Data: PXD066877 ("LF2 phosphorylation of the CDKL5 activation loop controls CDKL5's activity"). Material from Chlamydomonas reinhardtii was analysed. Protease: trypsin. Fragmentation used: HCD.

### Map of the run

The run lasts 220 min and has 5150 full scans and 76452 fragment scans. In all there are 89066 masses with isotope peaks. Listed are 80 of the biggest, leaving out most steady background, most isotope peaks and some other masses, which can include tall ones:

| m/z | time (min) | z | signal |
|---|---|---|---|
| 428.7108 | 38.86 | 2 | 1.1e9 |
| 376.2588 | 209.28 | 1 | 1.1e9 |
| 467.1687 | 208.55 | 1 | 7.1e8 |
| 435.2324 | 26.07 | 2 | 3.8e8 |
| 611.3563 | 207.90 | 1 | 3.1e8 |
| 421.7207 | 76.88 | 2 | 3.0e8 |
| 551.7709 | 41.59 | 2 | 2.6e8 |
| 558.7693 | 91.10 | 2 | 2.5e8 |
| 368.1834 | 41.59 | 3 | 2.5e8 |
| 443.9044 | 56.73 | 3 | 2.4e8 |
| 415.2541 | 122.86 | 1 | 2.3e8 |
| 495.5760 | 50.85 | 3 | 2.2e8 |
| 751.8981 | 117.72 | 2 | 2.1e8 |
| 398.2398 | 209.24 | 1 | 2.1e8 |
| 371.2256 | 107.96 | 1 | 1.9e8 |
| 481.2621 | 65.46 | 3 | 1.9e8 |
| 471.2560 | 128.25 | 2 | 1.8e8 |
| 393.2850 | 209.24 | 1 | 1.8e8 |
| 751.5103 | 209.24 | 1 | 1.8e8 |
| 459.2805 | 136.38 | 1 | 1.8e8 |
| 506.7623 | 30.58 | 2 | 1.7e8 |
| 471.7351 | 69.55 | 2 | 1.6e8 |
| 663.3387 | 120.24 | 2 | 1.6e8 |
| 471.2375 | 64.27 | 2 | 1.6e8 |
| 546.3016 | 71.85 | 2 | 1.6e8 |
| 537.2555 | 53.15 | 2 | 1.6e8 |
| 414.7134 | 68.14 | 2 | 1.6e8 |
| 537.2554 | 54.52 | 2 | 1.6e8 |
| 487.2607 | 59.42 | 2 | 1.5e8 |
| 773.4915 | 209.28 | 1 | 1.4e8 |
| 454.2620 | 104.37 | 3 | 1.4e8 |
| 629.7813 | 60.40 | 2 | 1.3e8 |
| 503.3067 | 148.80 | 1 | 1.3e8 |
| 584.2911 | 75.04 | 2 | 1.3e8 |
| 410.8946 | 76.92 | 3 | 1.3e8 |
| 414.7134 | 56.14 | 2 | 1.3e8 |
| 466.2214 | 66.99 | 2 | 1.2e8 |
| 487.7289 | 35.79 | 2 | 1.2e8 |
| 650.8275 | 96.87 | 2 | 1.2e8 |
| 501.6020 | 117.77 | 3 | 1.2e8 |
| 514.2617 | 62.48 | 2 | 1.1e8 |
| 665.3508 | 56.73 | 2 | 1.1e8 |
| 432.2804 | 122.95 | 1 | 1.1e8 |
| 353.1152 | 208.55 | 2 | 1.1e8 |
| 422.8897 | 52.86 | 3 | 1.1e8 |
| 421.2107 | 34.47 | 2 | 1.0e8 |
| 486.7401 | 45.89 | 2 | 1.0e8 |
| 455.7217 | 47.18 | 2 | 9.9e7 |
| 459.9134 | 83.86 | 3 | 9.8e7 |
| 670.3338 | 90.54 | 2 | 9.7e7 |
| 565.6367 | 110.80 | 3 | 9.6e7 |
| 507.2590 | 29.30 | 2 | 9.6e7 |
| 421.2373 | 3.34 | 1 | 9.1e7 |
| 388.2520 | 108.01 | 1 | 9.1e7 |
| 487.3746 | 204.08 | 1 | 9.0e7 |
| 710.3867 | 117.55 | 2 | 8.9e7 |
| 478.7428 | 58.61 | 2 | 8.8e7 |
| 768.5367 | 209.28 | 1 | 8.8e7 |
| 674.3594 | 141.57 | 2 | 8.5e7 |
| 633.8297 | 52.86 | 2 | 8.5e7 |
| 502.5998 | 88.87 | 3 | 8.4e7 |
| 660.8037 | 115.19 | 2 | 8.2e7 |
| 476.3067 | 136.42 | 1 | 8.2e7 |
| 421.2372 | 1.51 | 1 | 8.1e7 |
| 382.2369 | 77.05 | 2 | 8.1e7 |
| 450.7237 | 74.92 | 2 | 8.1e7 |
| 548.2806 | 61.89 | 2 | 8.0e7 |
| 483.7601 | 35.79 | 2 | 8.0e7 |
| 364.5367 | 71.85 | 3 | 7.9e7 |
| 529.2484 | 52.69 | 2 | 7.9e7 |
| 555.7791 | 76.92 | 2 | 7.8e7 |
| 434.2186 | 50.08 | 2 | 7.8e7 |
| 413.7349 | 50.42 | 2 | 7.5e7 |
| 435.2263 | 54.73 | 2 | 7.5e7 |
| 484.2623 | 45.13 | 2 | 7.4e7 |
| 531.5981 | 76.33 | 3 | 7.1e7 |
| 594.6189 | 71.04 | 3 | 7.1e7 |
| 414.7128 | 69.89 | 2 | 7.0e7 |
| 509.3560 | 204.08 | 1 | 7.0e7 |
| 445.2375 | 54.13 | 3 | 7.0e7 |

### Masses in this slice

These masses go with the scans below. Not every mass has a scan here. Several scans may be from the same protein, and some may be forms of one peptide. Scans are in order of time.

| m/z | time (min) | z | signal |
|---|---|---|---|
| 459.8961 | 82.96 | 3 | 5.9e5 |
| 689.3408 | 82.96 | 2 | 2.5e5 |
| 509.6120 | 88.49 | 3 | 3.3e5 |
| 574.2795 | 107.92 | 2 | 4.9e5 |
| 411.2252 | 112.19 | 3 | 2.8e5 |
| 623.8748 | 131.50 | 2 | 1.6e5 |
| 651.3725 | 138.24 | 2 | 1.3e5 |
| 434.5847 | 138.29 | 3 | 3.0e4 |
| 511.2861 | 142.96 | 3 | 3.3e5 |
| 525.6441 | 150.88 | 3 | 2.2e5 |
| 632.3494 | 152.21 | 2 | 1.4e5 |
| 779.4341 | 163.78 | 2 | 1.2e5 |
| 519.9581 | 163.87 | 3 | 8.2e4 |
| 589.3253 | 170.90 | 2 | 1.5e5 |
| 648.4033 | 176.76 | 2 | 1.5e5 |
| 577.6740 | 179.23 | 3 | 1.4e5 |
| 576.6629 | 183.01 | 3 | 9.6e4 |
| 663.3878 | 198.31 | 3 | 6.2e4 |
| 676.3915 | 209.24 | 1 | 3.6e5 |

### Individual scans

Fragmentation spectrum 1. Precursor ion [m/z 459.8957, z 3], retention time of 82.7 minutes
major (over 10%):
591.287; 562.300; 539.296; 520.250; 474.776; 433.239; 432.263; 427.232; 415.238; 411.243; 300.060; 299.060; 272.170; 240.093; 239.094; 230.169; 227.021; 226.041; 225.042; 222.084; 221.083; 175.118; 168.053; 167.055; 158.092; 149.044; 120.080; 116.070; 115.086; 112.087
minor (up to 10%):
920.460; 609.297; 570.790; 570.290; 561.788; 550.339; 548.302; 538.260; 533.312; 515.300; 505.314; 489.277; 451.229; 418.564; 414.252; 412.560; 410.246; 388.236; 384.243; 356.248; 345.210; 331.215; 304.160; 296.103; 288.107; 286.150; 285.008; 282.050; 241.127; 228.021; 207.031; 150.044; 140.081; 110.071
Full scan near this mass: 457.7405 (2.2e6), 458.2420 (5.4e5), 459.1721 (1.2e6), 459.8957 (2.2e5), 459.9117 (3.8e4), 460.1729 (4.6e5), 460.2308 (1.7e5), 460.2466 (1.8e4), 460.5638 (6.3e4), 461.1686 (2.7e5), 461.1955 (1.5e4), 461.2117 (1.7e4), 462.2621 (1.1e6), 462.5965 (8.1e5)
Suggested sequence: (tmt)-TTTRAS(ph)FER 0.95
Protein: Methyltransferase type 11 domain-containing protein (CHLRE_06g305850v5, A0A2K3DRB2)
Assignments:
m/z 112.087: imm. R-17
m/z 120.080: imm. F
m/z 158.092: y1-17
m/z 175.118: y1
m/z 230.169: intact tag
m/z 286.150: y2-18
m/z 304.160: y2
m/z 331.215: b1
m/z 345.210: b4^2+
m/z 414.252: b2-18
m/z 415.238: b6-98^2+
m/z 427.232: precursor-98^3+
m/z 432.263: b2
m/z 451.229: y3
m/z 505.314: a3
m/z 515.300: b3-18
m/z 520.250: y4-98
m/z 533.312: b3
m/z 591.287: y5-98

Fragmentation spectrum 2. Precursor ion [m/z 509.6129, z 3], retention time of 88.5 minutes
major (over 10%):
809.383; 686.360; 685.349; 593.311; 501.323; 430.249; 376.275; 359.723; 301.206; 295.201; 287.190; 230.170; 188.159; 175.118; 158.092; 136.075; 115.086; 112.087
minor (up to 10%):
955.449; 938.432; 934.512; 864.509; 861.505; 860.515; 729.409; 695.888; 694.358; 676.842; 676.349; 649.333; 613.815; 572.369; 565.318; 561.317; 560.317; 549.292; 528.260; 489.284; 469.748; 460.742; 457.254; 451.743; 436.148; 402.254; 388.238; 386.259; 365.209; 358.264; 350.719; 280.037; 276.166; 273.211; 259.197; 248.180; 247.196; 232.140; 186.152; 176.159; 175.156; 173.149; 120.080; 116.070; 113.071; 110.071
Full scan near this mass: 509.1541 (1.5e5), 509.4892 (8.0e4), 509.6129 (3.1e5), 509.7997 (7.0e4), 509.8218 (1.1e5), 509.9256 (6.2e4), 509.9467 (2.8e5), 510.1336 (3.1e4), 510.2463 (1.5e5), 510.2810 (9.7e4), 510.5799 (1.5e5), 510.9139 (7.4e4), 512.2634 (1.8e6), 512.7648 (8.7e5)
Suggested sequence: (tmt)-AEYTDEK(tmt)GR 0.99
Protein: Dynein gamma chain, flagellar outer arm (ODA2, Q39575)
Assignments:
m/z 112.087: imm. R-17
m/z 136.075: imm. Y
m/z 158.092: y1-17
m/z 175.118: y1
m/z 230.170: intact tag
m/z 232.140: y2
m/z 273.211: a1
m/z 295.201: y3^2+
m/z 301.206: b1
m/z 350.719: y4-18^2+
m/z 359.723: y4^2+
m/z 402.254: a2
m/z 430.249: b2
m/z 549.292: y7^2+
m/z 565.318: a3
m/z 572.369: y3-17
m/z 593.311: b3
m/z 613.815: y8^2+
m/z 676.349: b4-18
m/z 694.358: b4
m/z 809.383: b5
m/z 934.512: y6
m/z 938.432: b6

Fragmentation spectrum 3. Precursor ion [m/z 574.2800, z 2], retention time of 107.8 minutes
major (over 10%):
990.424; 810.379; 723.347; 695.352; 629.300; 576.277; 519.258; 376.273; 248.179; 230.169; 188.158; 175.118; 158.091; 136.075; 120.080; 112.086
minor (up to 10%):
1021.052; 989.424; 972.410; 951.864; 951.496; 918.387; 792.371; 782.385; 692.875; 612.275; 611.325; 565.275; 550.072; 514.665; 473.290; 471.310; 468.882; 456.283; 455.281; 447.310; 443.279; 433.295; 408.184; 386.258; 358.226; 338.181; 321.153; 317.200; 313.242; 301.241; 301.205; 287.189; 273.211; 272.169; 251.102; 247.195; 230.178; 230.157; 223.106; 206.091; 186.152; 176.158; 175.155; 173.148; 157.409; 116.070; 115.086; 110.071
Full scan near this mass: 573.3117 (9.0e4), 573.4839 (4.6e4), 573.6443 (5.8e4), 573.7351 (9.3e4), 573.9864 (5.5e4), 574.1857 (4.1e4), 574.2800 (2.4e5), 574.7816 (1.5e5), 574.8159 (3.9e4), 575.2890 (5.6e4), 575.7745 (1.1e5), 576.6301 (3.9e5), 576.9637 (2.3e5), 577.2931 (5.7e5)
Suggested sequence: (tmt)-SSDGFSYR 0.90
Protein: Dynein gamma chain, flagellar outer arm (ODA2, Q39575)
Assignments:
m/z 112.086: imm. R-17
m/z 120.080: imm. F
m/z 136.075: imm. Y
m/z 158.091: y1-17
m/z 175.118: y1
m/z 223.106: internal SY-28
m/z 230.169: intact tag
m/z 251.102: internal SY
m/z 317.200: b1
m/z 321.153: y2-17
m/z 338.181: y2
m/z 408.184: y3-17
m/z 519.258: b3
m/z 565.275: precursor-18^2+
m/z 576.277: b4
m/z 612.275: y5-17
m/z 629.300: y5
m/z 695.352: a5
m/z 723.347: b5
m/z 782.385: a6
m/z 792.371: b6-18
m/z 810.379: b6

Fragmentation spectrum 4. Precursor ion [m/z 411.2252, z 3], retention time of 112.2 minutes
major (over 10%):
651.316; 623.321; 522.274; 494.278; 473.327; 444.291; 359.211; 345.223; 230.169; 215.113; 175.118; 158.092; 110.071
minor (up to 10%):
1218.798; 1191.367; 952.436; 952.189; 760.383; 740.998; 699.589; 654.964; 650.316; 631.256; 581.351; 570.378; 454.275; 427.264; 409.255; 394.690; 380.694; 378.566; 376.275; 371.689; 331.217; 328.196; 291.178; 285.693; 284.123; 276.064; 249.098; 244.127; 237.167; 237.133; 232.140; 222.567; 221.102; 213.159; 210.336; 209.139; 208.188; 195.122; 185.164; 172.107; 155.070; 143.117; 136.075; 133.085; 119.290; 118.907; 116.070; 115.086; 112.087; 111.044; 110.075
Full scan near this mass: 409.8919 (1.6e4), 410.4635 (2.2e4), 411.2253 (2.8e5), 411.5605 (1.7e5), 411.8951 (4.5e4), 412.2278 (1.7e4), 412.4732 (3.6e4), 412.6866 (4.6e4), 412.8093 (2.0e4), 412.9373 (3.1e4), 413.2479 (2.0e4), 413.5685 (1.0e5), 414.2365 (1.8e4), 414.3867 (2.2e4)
Suggested sequence: (tmt)-EYEHVLGR 0.99
Protein: Dynein gamma chain, flagellar outer arm (ODA2, Q39575)
Assignments:
m/z 110.071: imm. H
m/z 112.087: imm. R-17
m/z 136.075: imm. Y
m/z 158.092: y1-17
m/z 175.118: y1
m/z 185.164: internal VL-28
m/z 209.139: internal HV-28
m/z 213.159: internal VL
m/z 215.113: y2-17
m/z 230.169: intact tag
m/z 232.140: y2
m/z 237.133: internal HV
m/z 291.178: y5^2+
m/z 328.196: y3-17
m/z 331.217: a1
m/z 345.223: y3
m/z 359.211: b1
m/z 394.690: b4^2+
m/z 427.264: y4-17
m/z 444.291: y4
m/z 494.278: a2
m/z 522.274: b2
m/z 581.351: y5
m/z 623.321: a3
m/z 651.316: b3

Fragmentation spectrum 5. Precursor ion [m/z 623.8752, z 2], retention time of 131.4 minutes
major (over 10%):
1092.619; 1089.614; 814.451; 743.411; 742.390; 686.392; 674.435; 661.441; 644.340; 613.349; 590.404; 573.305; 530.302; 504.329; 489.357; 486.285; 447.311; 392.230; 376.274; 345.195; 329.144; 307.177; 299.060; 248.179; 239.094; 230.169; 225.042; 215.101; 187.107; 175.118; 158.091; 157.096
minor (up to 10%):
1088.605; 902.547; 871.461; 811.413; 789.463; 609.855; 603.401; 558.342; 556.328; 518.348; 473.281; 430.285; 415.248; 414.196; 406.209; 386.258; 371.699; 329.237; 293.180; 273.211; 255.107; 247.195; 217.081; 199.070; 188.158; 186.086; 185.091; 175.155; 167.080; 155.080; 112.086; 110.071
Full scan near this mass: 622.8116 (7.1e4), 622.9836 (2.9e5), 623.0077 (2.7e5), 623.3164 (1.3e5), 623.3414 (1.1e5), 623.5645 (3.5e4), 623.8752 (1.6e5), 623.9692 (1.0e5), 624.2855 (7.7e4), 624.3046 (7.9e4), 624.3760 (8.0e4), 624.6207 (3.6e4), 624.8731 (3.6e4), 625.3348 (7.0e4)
Suggested sequence: (tmt)-DLDAVQK(tmt) 0.99
Protein: Dynein gamma chain, flagellar outer arm (ODA2, Q39575)
Assignments:
m/z 230.169: intact tag
m/z 345.195: b1
m/z 376.274: y1
m/z 414.196: internal DAVQ
m/z 430.285: a2
m/z 504.329: y2
m/z 573.305: b3
m/z 603.401: y3
m/z 644.340: b4
m/z 674.435: y4
m/z 743.411: b5
m/z 789.463: y5
m/z 871.461: b6
m/z 902.547: y6

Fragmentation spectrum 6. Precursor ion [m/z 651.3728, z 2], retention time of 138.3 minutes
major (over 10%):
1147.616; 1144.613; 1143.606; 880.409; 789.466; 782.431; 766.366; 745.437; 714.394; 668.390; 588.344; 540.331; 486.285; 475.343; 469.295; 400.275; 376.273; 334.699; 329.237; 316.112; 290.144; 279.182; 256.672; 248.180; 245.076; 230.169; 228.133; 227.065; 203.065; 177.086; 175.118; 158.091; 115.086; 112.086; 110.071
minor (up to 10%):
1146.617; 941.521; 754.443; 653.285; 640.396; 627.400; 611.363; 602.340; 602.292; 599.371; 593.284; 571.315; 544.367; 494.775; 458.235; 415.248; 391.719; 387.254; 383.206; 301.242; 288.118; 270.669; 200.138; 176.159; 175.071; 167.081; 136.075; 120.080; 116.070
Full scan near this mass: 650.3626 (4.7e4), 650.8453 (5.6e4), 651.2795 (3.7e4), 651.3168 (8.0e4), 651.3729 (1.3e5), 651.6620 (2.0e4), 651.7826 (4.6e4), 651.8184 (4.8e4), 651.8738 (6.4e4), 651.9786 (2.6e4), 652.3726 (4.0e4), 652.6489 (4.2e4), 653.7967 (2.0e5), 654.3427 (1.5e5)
Suggested sequence: (tmt)-GGAALDINSVR 0.99
Protein: Dynein gamma chain, flagellar outer arm (ODA2, Q39575)
Assignments:
m/z 112.086: imm. R-17
m/z 158.091: y1-17
m/z 175.118: y1
m/z 230.169: intact tag
m/z 387.254: a3
m/z 415.248: b3
m/z 458.235: y4-17
m/z 486.285: b4
m/z 571.315: y5-17
m/z 588.344: y5
m/z 599.371: b5
m/z 714.394: b6
m/z 941.521: b8

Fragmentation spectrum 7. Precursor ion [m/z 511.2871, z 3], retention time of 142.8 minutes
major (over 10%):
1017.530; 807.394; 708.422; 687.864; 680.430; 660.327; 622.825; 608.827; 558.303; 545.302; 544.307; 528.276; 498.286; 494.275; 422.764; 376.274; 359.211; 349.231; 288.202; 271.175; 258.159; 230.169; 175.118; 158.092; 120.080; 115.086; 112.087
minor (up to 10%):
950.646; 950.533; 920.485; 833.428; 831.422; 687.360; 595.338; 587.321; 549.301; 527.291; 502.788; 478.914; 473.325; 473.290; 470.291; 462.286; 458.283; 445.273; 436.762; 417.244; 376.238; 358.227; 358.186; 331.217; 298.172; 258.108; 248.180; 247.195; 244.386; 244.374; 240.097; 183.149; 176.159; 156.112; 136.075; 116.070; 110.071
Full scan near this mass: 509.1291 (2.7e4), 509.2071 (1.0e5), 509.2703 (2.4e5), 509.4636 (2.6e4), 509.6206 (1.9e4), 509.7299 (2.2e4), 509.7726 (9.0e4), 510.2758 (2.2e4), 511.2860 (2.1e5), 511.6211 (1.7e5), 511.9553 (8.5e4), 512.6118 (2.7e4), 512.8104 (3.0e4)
Suggested sequence: (tmt)-ERPLFDQELR 0.99
Protein: Dynein gamma chain, flagellar outer arm (ODA2, Q39575)
Assignments:
m/z 112.087: imm. R-17
m/z 120.080: imm. F
m/z 158.092: y1-17
m/z 175.118: y1
m/z 230.169: intact tag
m/z 240.097: internal QE-18
m/z 258.108: internal QE
m/z 258.159: b2^2+
m/z 271.175: y2-17
m/z 288.202: y2
m/z 298.172: b3-17^2+
m/z 331.217: a1
m/z 359.211: b1
m/z 417.244: y3
m/z 436.762: b5^2+
m/z 494.275: b6^2+
m/z 498.286: b2-17
m/z 527.291: y4-18
m/z 528.276: y4-17
m/z 545.302: y4
m/z 549.301: b7-18^2+
m/z 558.303: b7^2+
m/z 587.321: y9^2+
m/z 595.338: b3-17
m/z 622.825: b8^2+
m/z 660.327: y5
m/z 708.422: b4-17
m/z 807.394: y6
m/z 920.485: y7
m/z 1017.530: y8

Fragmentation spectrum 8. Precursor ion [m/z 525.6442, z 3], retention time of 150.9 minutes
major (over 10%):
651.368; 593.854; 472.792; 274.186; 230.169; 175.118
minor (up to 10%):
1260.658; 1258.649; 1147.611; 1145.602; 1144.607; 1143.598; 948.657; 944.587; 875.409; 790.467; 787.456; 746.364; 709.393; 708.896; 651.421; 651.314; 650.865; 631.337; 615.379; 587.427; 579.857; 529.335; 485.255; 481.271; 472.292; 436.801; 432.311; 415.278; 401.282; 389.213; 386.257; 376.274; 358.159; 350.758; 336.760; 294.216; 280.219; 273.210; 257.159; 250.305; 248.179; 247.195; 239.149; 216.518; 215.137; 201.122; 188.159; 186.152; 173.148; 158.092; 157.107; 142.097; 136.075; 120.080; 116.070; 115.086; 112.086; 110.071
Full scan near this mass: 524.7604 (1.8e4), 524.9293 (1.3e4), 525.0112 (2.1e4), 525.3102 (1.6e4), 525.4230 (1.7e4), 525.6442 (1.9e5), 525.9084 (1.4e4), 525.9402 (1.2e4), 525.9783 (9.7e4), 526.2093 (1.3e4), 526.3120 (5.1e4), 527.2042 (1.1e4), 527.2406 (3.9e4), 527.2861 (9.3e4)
Suggested sequence: (tmt)-K(tmt)IEDLEDVR 0.99
Protein: Dynein gamma chain, flagellar outer arm (ODA2, Q39575)
Assignments:
m/z 112.086: imm. R-17
m/z 157.107: y1-18
m/z 158.092: y1-17
m/z 175.118: y1
m/z 230.169: intact tag
m/z 257.159: y2-17
m/z 274.186: y2
m/z 294.216: b1^2+
m/z 350.758: b2^2+
m/z 358.159: internal IED
m/z 389.213: y3
m/z 415.278: b3^2+
m/z 472.792: b4^2+
m/z 529.335: b5^2+
m/z 587.427: b1
m/z 593.854: b6^2+
m/z 631.337: y5
m/z 651.368: b7^2+
m/z 746.364: y6
m/z 875.409: y7

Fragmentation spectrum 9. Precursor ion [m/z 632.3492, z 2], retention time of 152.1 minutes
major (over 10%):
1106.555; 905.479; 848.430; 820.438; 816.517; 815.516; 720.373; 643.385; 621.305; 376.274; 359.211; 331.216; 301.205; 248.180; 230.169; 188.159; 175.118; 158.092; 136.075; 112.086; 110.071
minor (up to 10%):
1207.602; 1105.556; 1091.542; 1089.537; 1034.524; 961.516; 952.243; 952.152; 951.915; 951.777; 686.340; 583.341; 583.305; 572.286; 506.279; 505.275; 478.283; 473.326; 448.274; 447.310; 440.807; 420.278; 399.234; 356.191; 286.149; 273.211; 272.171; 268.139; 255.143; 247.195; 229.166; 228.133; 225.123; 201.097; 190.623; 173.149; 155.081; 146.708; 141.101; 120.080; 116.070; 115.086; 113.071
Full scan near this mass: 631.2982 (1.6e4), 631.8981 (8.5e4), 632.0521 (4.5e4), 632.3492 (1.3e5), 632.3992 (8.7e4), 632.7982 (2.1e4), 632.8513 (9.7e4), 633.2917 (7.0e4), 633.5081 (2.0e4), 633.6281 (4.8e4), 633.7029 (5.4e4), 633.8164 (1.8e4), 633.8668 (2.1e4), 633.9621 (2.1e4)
Suggested sequence: (tmt)-EFDVQIQR 0.99
Protein: Dynein gamma chain, flagellar outer arm (ODA2, Q39575)
Assignments:
m/z 112.086: imm. R-17
m/z 120.080: imm. F
m/z 158.092: y1-17
m/z 175.118: y1
m/z 228.133: internal VQ
m/z 230.169: intact tag
m/z 286.149: y2-17
m/z 331.216: a1
m/z 359.211: b1
m/z 399.234: y3-17
m/z 478.283: a2
m/z 506.279: b2
m/z 621.305: b3
m/z 643.385: y5
m/z 720.373: b4
m/z 820.438: a5
m/z 848.430: b5
m/z 905.479: y7
m/z 961.516: b6

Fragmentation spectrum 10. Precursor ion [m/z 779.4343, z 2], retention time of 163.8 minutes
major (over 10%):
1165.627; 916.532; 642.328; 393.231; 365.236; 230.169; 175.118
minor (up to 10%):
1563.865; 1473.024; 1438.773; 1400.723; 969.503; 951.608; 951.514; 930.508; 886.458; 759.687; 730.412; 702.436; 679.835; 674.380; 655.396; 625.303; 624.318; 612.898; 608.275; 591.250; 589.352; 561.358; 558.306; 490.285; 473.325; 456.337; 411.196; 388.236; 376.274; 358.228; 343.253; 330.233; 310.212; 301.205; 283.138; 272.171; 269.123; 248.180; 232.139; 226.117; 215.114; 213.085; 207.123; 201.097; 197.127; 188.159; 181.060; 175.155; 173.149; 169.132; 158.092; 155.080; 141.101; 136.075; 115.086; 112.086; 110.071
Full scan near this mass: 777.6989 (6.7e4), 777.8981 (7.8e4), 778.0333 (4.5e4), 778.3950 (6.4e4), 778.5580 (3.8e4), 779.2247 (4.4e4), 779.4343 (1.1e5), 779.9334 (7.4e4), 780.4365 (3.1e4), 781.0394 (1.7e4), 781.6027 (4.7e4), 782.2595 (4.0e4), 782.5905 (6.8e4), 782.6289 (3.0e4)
Suggested sequence: (tmt)-YPVLVDPQGQGR 0.99
Protein: Dynein gamma chain, flagellar outer arm (ODA2, Q39575)
Assignments:
m/z 112.086: imm. R-17
m/z 136.075: imm. Y
m/z 158.092: y1-17
m/z 169.132: internal PV-28
m/z 175.118: y1
m/z 197.127: internal PV
m/z 213.085: internal DP
m/z 215.114: y2-17
m/z 226.117: internal PQ
m/z 230.169: intact tag
m/z 232.139: y2
m/z 283.138: internal PQG
m/z 310.212: internal PVL
m/z 365.236: a1
m/z 393.231: b1
m/z 411.196: internal PQGQ
m/z 490.285: b2
m/z 561.358: a3
m/z 589.352: b3
m/z 625.303: y6-17
m/z 642.328: y6
m/z 702.436: b4
m/z 916.532: b6
m/z 969.503: y9
m/z 1165.627: y11

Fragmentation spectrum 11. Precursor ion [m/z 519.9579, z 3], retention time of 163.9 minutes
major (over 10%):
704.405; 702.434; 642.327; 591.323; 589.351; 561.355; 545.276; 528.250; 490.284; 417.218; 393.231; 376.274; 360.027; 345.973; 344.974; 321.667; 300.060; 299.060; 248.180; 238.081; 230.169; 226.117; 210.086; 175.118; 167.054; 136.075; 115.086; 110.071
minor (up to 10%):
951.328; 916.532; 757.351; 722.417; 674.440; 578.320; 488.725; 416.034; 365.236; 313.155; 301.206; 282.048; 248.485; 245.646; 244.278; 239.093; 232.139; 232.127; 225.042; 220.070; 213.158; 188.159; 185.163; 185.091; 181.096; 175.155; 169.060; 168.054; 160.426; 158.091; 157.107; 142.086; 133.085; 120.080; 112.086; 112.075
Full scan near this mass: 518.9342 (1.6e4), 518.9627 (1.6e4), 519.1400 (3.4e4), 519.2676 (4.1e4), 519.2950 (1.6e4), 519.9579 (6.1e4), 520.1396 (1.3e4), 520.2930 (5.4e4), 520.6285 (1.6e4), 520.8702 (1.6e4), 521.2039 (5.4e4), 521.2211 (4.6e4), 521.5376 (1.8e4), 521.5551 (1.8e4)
The same neutral mass as scan 10, in a different charge state and at about the same time. The peaks in common include that scan's b1, b2, b3, b4, b6, y1, y2 and y6.
Suggested sequence: (tmt)-YPVLVDPQGQGR 0.99
Protein: Dynein gamma chain, flagellar outer arm (ODA2, Q39575)
Assignments:
m/z 112.086: imm. R-17
m/z 136.075: imm. Y
m/z 157.107: y1-18
m/z 158.091: y1-17
m/z 175.118: y1
m/z 185.163: internal VL-28
m/z 213.158: internal VL
m/z 226.117: internal PQ
m/z 230.169: intact tag
m/z 232.139: y2
m/z 313.155: y6-17^2+
m/z 321.667: y6^2+
m/z 365.236: a1
m/z 393.231: b1
m/z 417.218: y4
m/z 490.284: b2
m/z 528.250: y5-17
m/z 545.276: y5
m/z 561.355: a3
m/z 589.351: b3
m/z 642.327: y6
m/z 674.440: a4
m/z 702.434: b4
m/z 757.351: y7
m/z 916.532: b6

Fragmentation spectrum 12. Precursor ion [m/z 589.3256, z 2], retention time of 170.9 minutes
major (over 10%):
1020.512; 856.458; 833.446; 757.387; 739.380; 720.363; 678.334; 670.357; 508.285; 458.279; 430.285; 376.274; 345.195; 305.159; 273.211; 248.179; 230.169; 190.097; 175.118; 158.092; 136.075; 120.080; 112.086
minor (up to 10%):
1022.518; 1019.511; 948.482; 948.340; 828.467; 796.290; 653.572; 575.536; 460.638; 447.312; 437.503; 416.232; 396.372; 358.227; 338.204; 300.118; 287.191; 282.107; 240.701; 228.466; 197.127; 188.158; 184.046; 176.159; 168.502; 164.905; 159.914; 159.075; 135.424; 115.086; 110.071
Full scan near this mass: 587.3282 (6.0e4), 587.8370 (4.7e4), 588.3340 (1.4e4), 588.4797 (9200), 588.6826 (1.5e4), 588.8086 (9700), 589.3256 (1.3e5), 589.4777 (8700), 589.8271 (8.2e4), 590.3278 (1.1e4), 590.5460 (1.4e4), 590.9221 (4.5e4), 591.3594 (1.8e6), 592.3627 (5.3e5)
Suggested sequence: (tmt)-DIPDSVFR 0.99
Protein: Dynein gamma chain, flagellar outer arm (ODA2, Q39575)
Assignments:
m/z 112.086: imm. R-17
m/z 120.080: imm. F
m/z 158.092: y1-17
m/z 175.118: y1
m/z 230.169: intact tag
m/z 282.107: internal PDS-18
m/z 300.118: internal PDS
m/z 305.159: y2-17
m/z 345.195: b1
m/z 430.285: a2
m/z 458.279: b2
m/z 508.285: y4
m/z 670.357: b4
m/z 720.363: y6
m/z 739.380: b5-18
m/z 757.387: b5
m/z 828.467: a6
m/z 833.446: y7
m/z 856.458: b6

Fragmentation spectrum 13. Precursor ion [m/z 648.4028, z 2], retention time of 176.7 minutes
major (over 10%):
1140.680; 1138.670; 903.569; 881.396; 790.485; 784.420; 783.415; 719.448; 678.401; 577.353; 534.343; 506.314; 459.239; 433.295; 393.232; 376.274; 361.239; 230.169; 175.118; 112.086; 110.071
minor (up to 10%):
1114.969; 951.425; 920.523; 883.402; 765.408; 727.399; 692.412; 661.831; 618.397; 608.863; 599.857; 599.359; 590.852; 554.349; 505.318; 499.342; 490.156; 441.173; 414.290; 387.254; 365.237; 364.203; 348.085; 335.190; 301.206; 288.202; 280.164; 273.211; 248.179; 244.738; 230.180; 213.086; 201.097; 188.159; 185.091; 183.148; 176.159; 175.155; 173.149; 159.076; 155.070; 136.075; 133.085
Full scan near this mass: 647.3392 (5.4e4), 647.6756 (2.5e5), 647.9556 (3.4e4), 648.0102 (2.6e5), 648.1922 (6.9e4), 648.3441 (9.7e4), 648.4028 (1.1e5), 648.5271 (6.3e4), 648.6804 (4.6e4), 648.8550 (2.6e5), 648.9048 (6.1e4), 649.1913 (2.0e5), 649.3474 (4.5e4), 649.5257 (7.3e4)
Suggested sequence: (tmt)-YLATLEK(tmt) 0.99
Protein: Dynein gamma chain, flagellar outer arm (ODA2, Q39575)
Assignments:
m/z 136.075: imm. Y
m/z 230.169: intact tag
m/z 365.237: a1
m/z 376.274: y1
m/z 393.232: b1
m/z 505.318: y2
m/z 506.314: b2
m/z 577.353: b3
m/z 618.397: y3
m/z 678.401: b4
m/z 719.448: y4
m/z 790.485: y5
m/z 903.569: y6
m/z 920.523: b6

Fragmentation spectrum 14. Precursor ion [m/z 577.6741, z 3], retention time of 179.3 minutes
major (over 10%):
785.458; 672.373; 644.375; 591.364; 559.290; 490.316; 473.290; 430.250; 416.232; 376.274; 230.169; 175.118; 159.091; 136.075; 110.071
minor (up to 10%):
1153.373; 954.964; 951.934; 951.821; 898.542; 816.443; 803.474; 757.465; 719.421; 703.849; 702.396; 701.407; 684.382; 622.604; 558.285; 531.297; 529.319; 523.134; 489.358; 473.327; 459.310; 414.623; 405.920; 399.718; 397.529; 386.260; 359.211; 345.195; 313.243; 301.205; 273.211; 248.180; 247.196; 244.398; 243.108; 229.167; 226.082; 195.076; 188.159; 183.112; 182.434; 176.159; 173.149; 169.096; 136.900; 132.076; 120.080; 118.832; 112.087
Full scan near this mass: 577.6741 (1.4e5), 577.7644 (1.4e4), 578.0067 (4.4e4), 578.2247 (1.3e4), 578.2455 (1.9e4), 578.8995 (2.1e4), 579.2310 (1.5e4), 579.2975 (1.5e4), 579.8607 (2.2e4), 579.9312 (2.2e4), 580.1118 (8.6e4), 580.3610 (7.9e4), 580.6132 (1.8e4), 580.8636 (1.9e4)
Suggested sequence: (tmt)-EAELLLNQTNK(tmt) 0.99
Protein: Dynein gamma chain, flagellar outer arm (ODA2, Q39575)
Assignments:
m/z 230.169: intact tag
m/z 243.108: internal NQ
m/z 359.211: b1
m/z 376.274: y1
m/z 430.250: b2
m/z 473.290: y2-17
m/z 490.316: y2
m/z 531.297: a3
m/z 559.290: b3
m/z 591.364: y3
m/z 644.375: a4
m/z 672.373: b4
m/z 701.407: y4-18
m/z 702.396: y4-17
m/z 719.421: y4
m/z 757.465: a5
m/z 785.458: b5
m/z 816.443: y5-17
m/z 898.542: b6

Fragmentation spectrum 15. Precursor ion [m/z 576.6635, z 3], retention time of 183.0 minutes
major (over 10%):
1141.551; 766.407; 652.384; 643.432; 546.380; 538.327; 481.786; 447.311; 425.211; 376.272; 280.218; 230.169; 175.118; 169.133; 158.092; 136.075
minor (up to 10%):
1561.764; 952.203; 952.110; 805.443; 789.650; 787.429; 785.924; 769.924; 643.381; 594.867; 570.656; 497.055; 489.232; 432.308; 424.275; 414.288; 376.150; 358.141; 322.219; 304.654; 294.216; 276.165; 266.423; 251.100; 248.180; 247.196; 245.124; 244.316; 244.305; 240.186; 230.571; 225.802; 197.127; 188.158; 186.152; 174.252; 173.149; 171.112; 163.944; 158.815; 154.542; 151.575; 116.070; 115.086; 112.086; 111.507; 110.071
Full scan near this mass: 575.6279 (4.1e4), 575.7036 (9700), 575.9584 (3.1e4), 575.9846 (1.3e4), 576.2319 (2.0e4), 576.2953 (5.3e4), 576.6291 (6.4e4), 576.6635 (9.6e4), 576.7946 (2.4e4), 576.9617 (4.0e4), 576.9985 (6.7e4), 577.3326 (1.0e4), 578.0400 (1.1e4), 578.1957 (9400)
Suggested sequence: (tmt)-K(tmt)PYDLLDYSR 0.99
Protein: Dynein gamma chain, flagellar outer arm (ODA2, Q39575)
Assignments:
m/z 112.086: imm. R-17
m/z 136.075: imm. Y
m/z 158.092: y1-17
m/z 175.118: y1
m/z 230.169: intact tag
m/z 245.124: y2-17
m/z 251.100: internal YS
m/z 294.216: b1^2+
m/z 376.150: internal PYD
m/z 424.275: b3^2+
m/z 425.211: y3
m/z 481.786: b4^2+
m/z 489.232: internal PYDL
m/z 538.327: b5^2+
m/z 570.656: precursor-18^3+
m/z 594.867: b6^2+
m/z 643.381: b7-18^2+
m/z 652.384: b7^2+
m/z 766.407: y6
m/z 1141.551: y9

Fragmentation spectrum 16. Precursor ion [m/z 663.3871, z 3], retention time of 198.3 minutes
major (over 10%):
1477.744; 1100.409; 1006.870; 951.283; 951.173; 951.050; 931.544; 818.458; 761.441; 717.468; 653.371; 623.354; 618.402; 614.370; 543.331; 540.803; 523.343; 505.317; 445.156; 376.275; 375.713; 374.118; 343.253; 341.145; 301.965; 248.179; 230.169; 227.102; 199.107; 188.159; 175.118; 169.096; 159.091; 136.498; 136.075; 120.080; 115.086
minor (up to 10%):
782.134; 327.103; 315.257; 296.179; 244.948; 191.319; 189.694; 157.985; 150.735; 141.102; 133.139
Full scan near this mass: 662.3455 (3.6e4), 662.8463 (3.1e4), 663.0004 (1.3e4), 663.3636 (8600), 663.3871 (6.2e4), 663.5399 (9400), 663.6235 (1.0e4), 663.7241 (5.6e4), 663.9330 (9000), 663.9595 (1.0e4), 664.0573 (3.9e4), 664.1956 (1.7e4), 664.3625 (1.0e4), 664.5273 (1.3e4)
Suggested sequence: (tmt)-LAEAFGLPENVIEK(tmt) 0.99
Protein: Dynein gamma chain, flagellar outer arm (ODA2, Q39575)
Assignments:
m/z 120.080: imm. F
m/z 199.107: internal PE-28
m/z 227.102: internal PE
m/z 230.169: intact tag
m/z 315.257: a1
m/z 341.145: internal PEN
m/z 343.253: b1
m/z 376.275: y1
m/z 505.317: y2
m/z 543.331: b3
m/z 614.370: b4
m/z 618.402: y3
m/z 717.468: y4
m/z 761.441: b5
m/z 818.458: b6
m/z 931.544: b7

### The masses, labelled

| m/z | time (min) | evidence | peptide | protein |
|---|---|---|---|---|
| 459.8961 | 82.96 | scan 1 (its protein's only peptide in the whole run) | (tmt)-TTTRAS(ph)FER | Methyltransferase type 11 domain-containing protein (A0A2K3DRB2) (rests on one peptide) |
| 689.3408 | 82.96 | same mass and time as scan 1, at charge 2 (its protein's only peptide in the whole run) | (tmt)-TTTRAS(ph)FER | Methyltransferase type 11 domain-containing protein (A0A2K3DRB2) (rests on one peptide) |
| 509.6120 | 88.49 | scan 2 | (tmt)-AEYTDEK(tmt)GR | ODA2 |
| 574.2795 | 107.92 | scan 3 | (tmt)-SSDGFSYR | ODA2 |
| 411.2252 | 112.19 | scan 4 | (tmt)-EYEHVLGR | ODA2 |
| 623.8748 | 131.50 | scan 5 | (tmt)-DLDAVQK(tmt) | ODA2 |
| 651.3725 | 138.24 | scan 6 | (tmt)-GGAALDINSVR | ODA2 |
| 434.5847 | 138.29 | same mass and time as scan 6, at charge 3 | (tmt)-GGAALDINSVR | ODA2 |
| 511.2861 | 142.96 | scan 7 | (tmt)-ERPLFDQELR | ODA2 |
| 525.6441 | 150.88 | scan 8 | (tmt)-K(tmt)IEDLEDVR | ODA2 |
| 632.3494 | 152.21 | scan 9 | (tmt)-EFDVQIQR | ODA2 |
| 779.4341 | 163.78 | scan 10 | (tmt)-YPVLVDPQGQGR | ODA2 |
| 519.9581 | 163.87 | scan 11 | (tmt)-YPVLVDPQGQGR | ODA2 |
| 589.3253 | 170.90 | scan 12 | (tmt)-DIPDSVFR | ODA2 |
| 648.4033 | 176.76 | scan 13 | (tmt)-YLATLEK(tmt) | ODA2 |
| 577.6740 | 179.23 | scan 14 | (tmt)-EAELLLNQTNK(tmt) | ODA2 |
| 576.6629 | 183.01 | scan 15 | (tmt)-K(tmt)PYDLLDYSR | ODA2 |
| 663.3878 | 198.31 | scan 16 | (tmt)-LAEAFGLPENVIEK(tmt) | ODA2 |
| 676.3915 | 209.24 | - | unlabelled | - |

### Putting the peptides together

- Scans 2, 3, 4, 5, 6, 7, 8, 9, 10, 11, 12, 13, 14, 15 and 16: 14 peptides of Dynein gamma chain, flagellar outer arm (ODA2, Q39575). These scans cover residues 14-27, 213-223, 296-302, 469-478, 550-556, 708-715, 1086-1094, 2336-2345, 3179-3187, 3353-3360, 3445-3456, 3767-3777, 3803-3810 and 4136-4143 of its 4485 residues.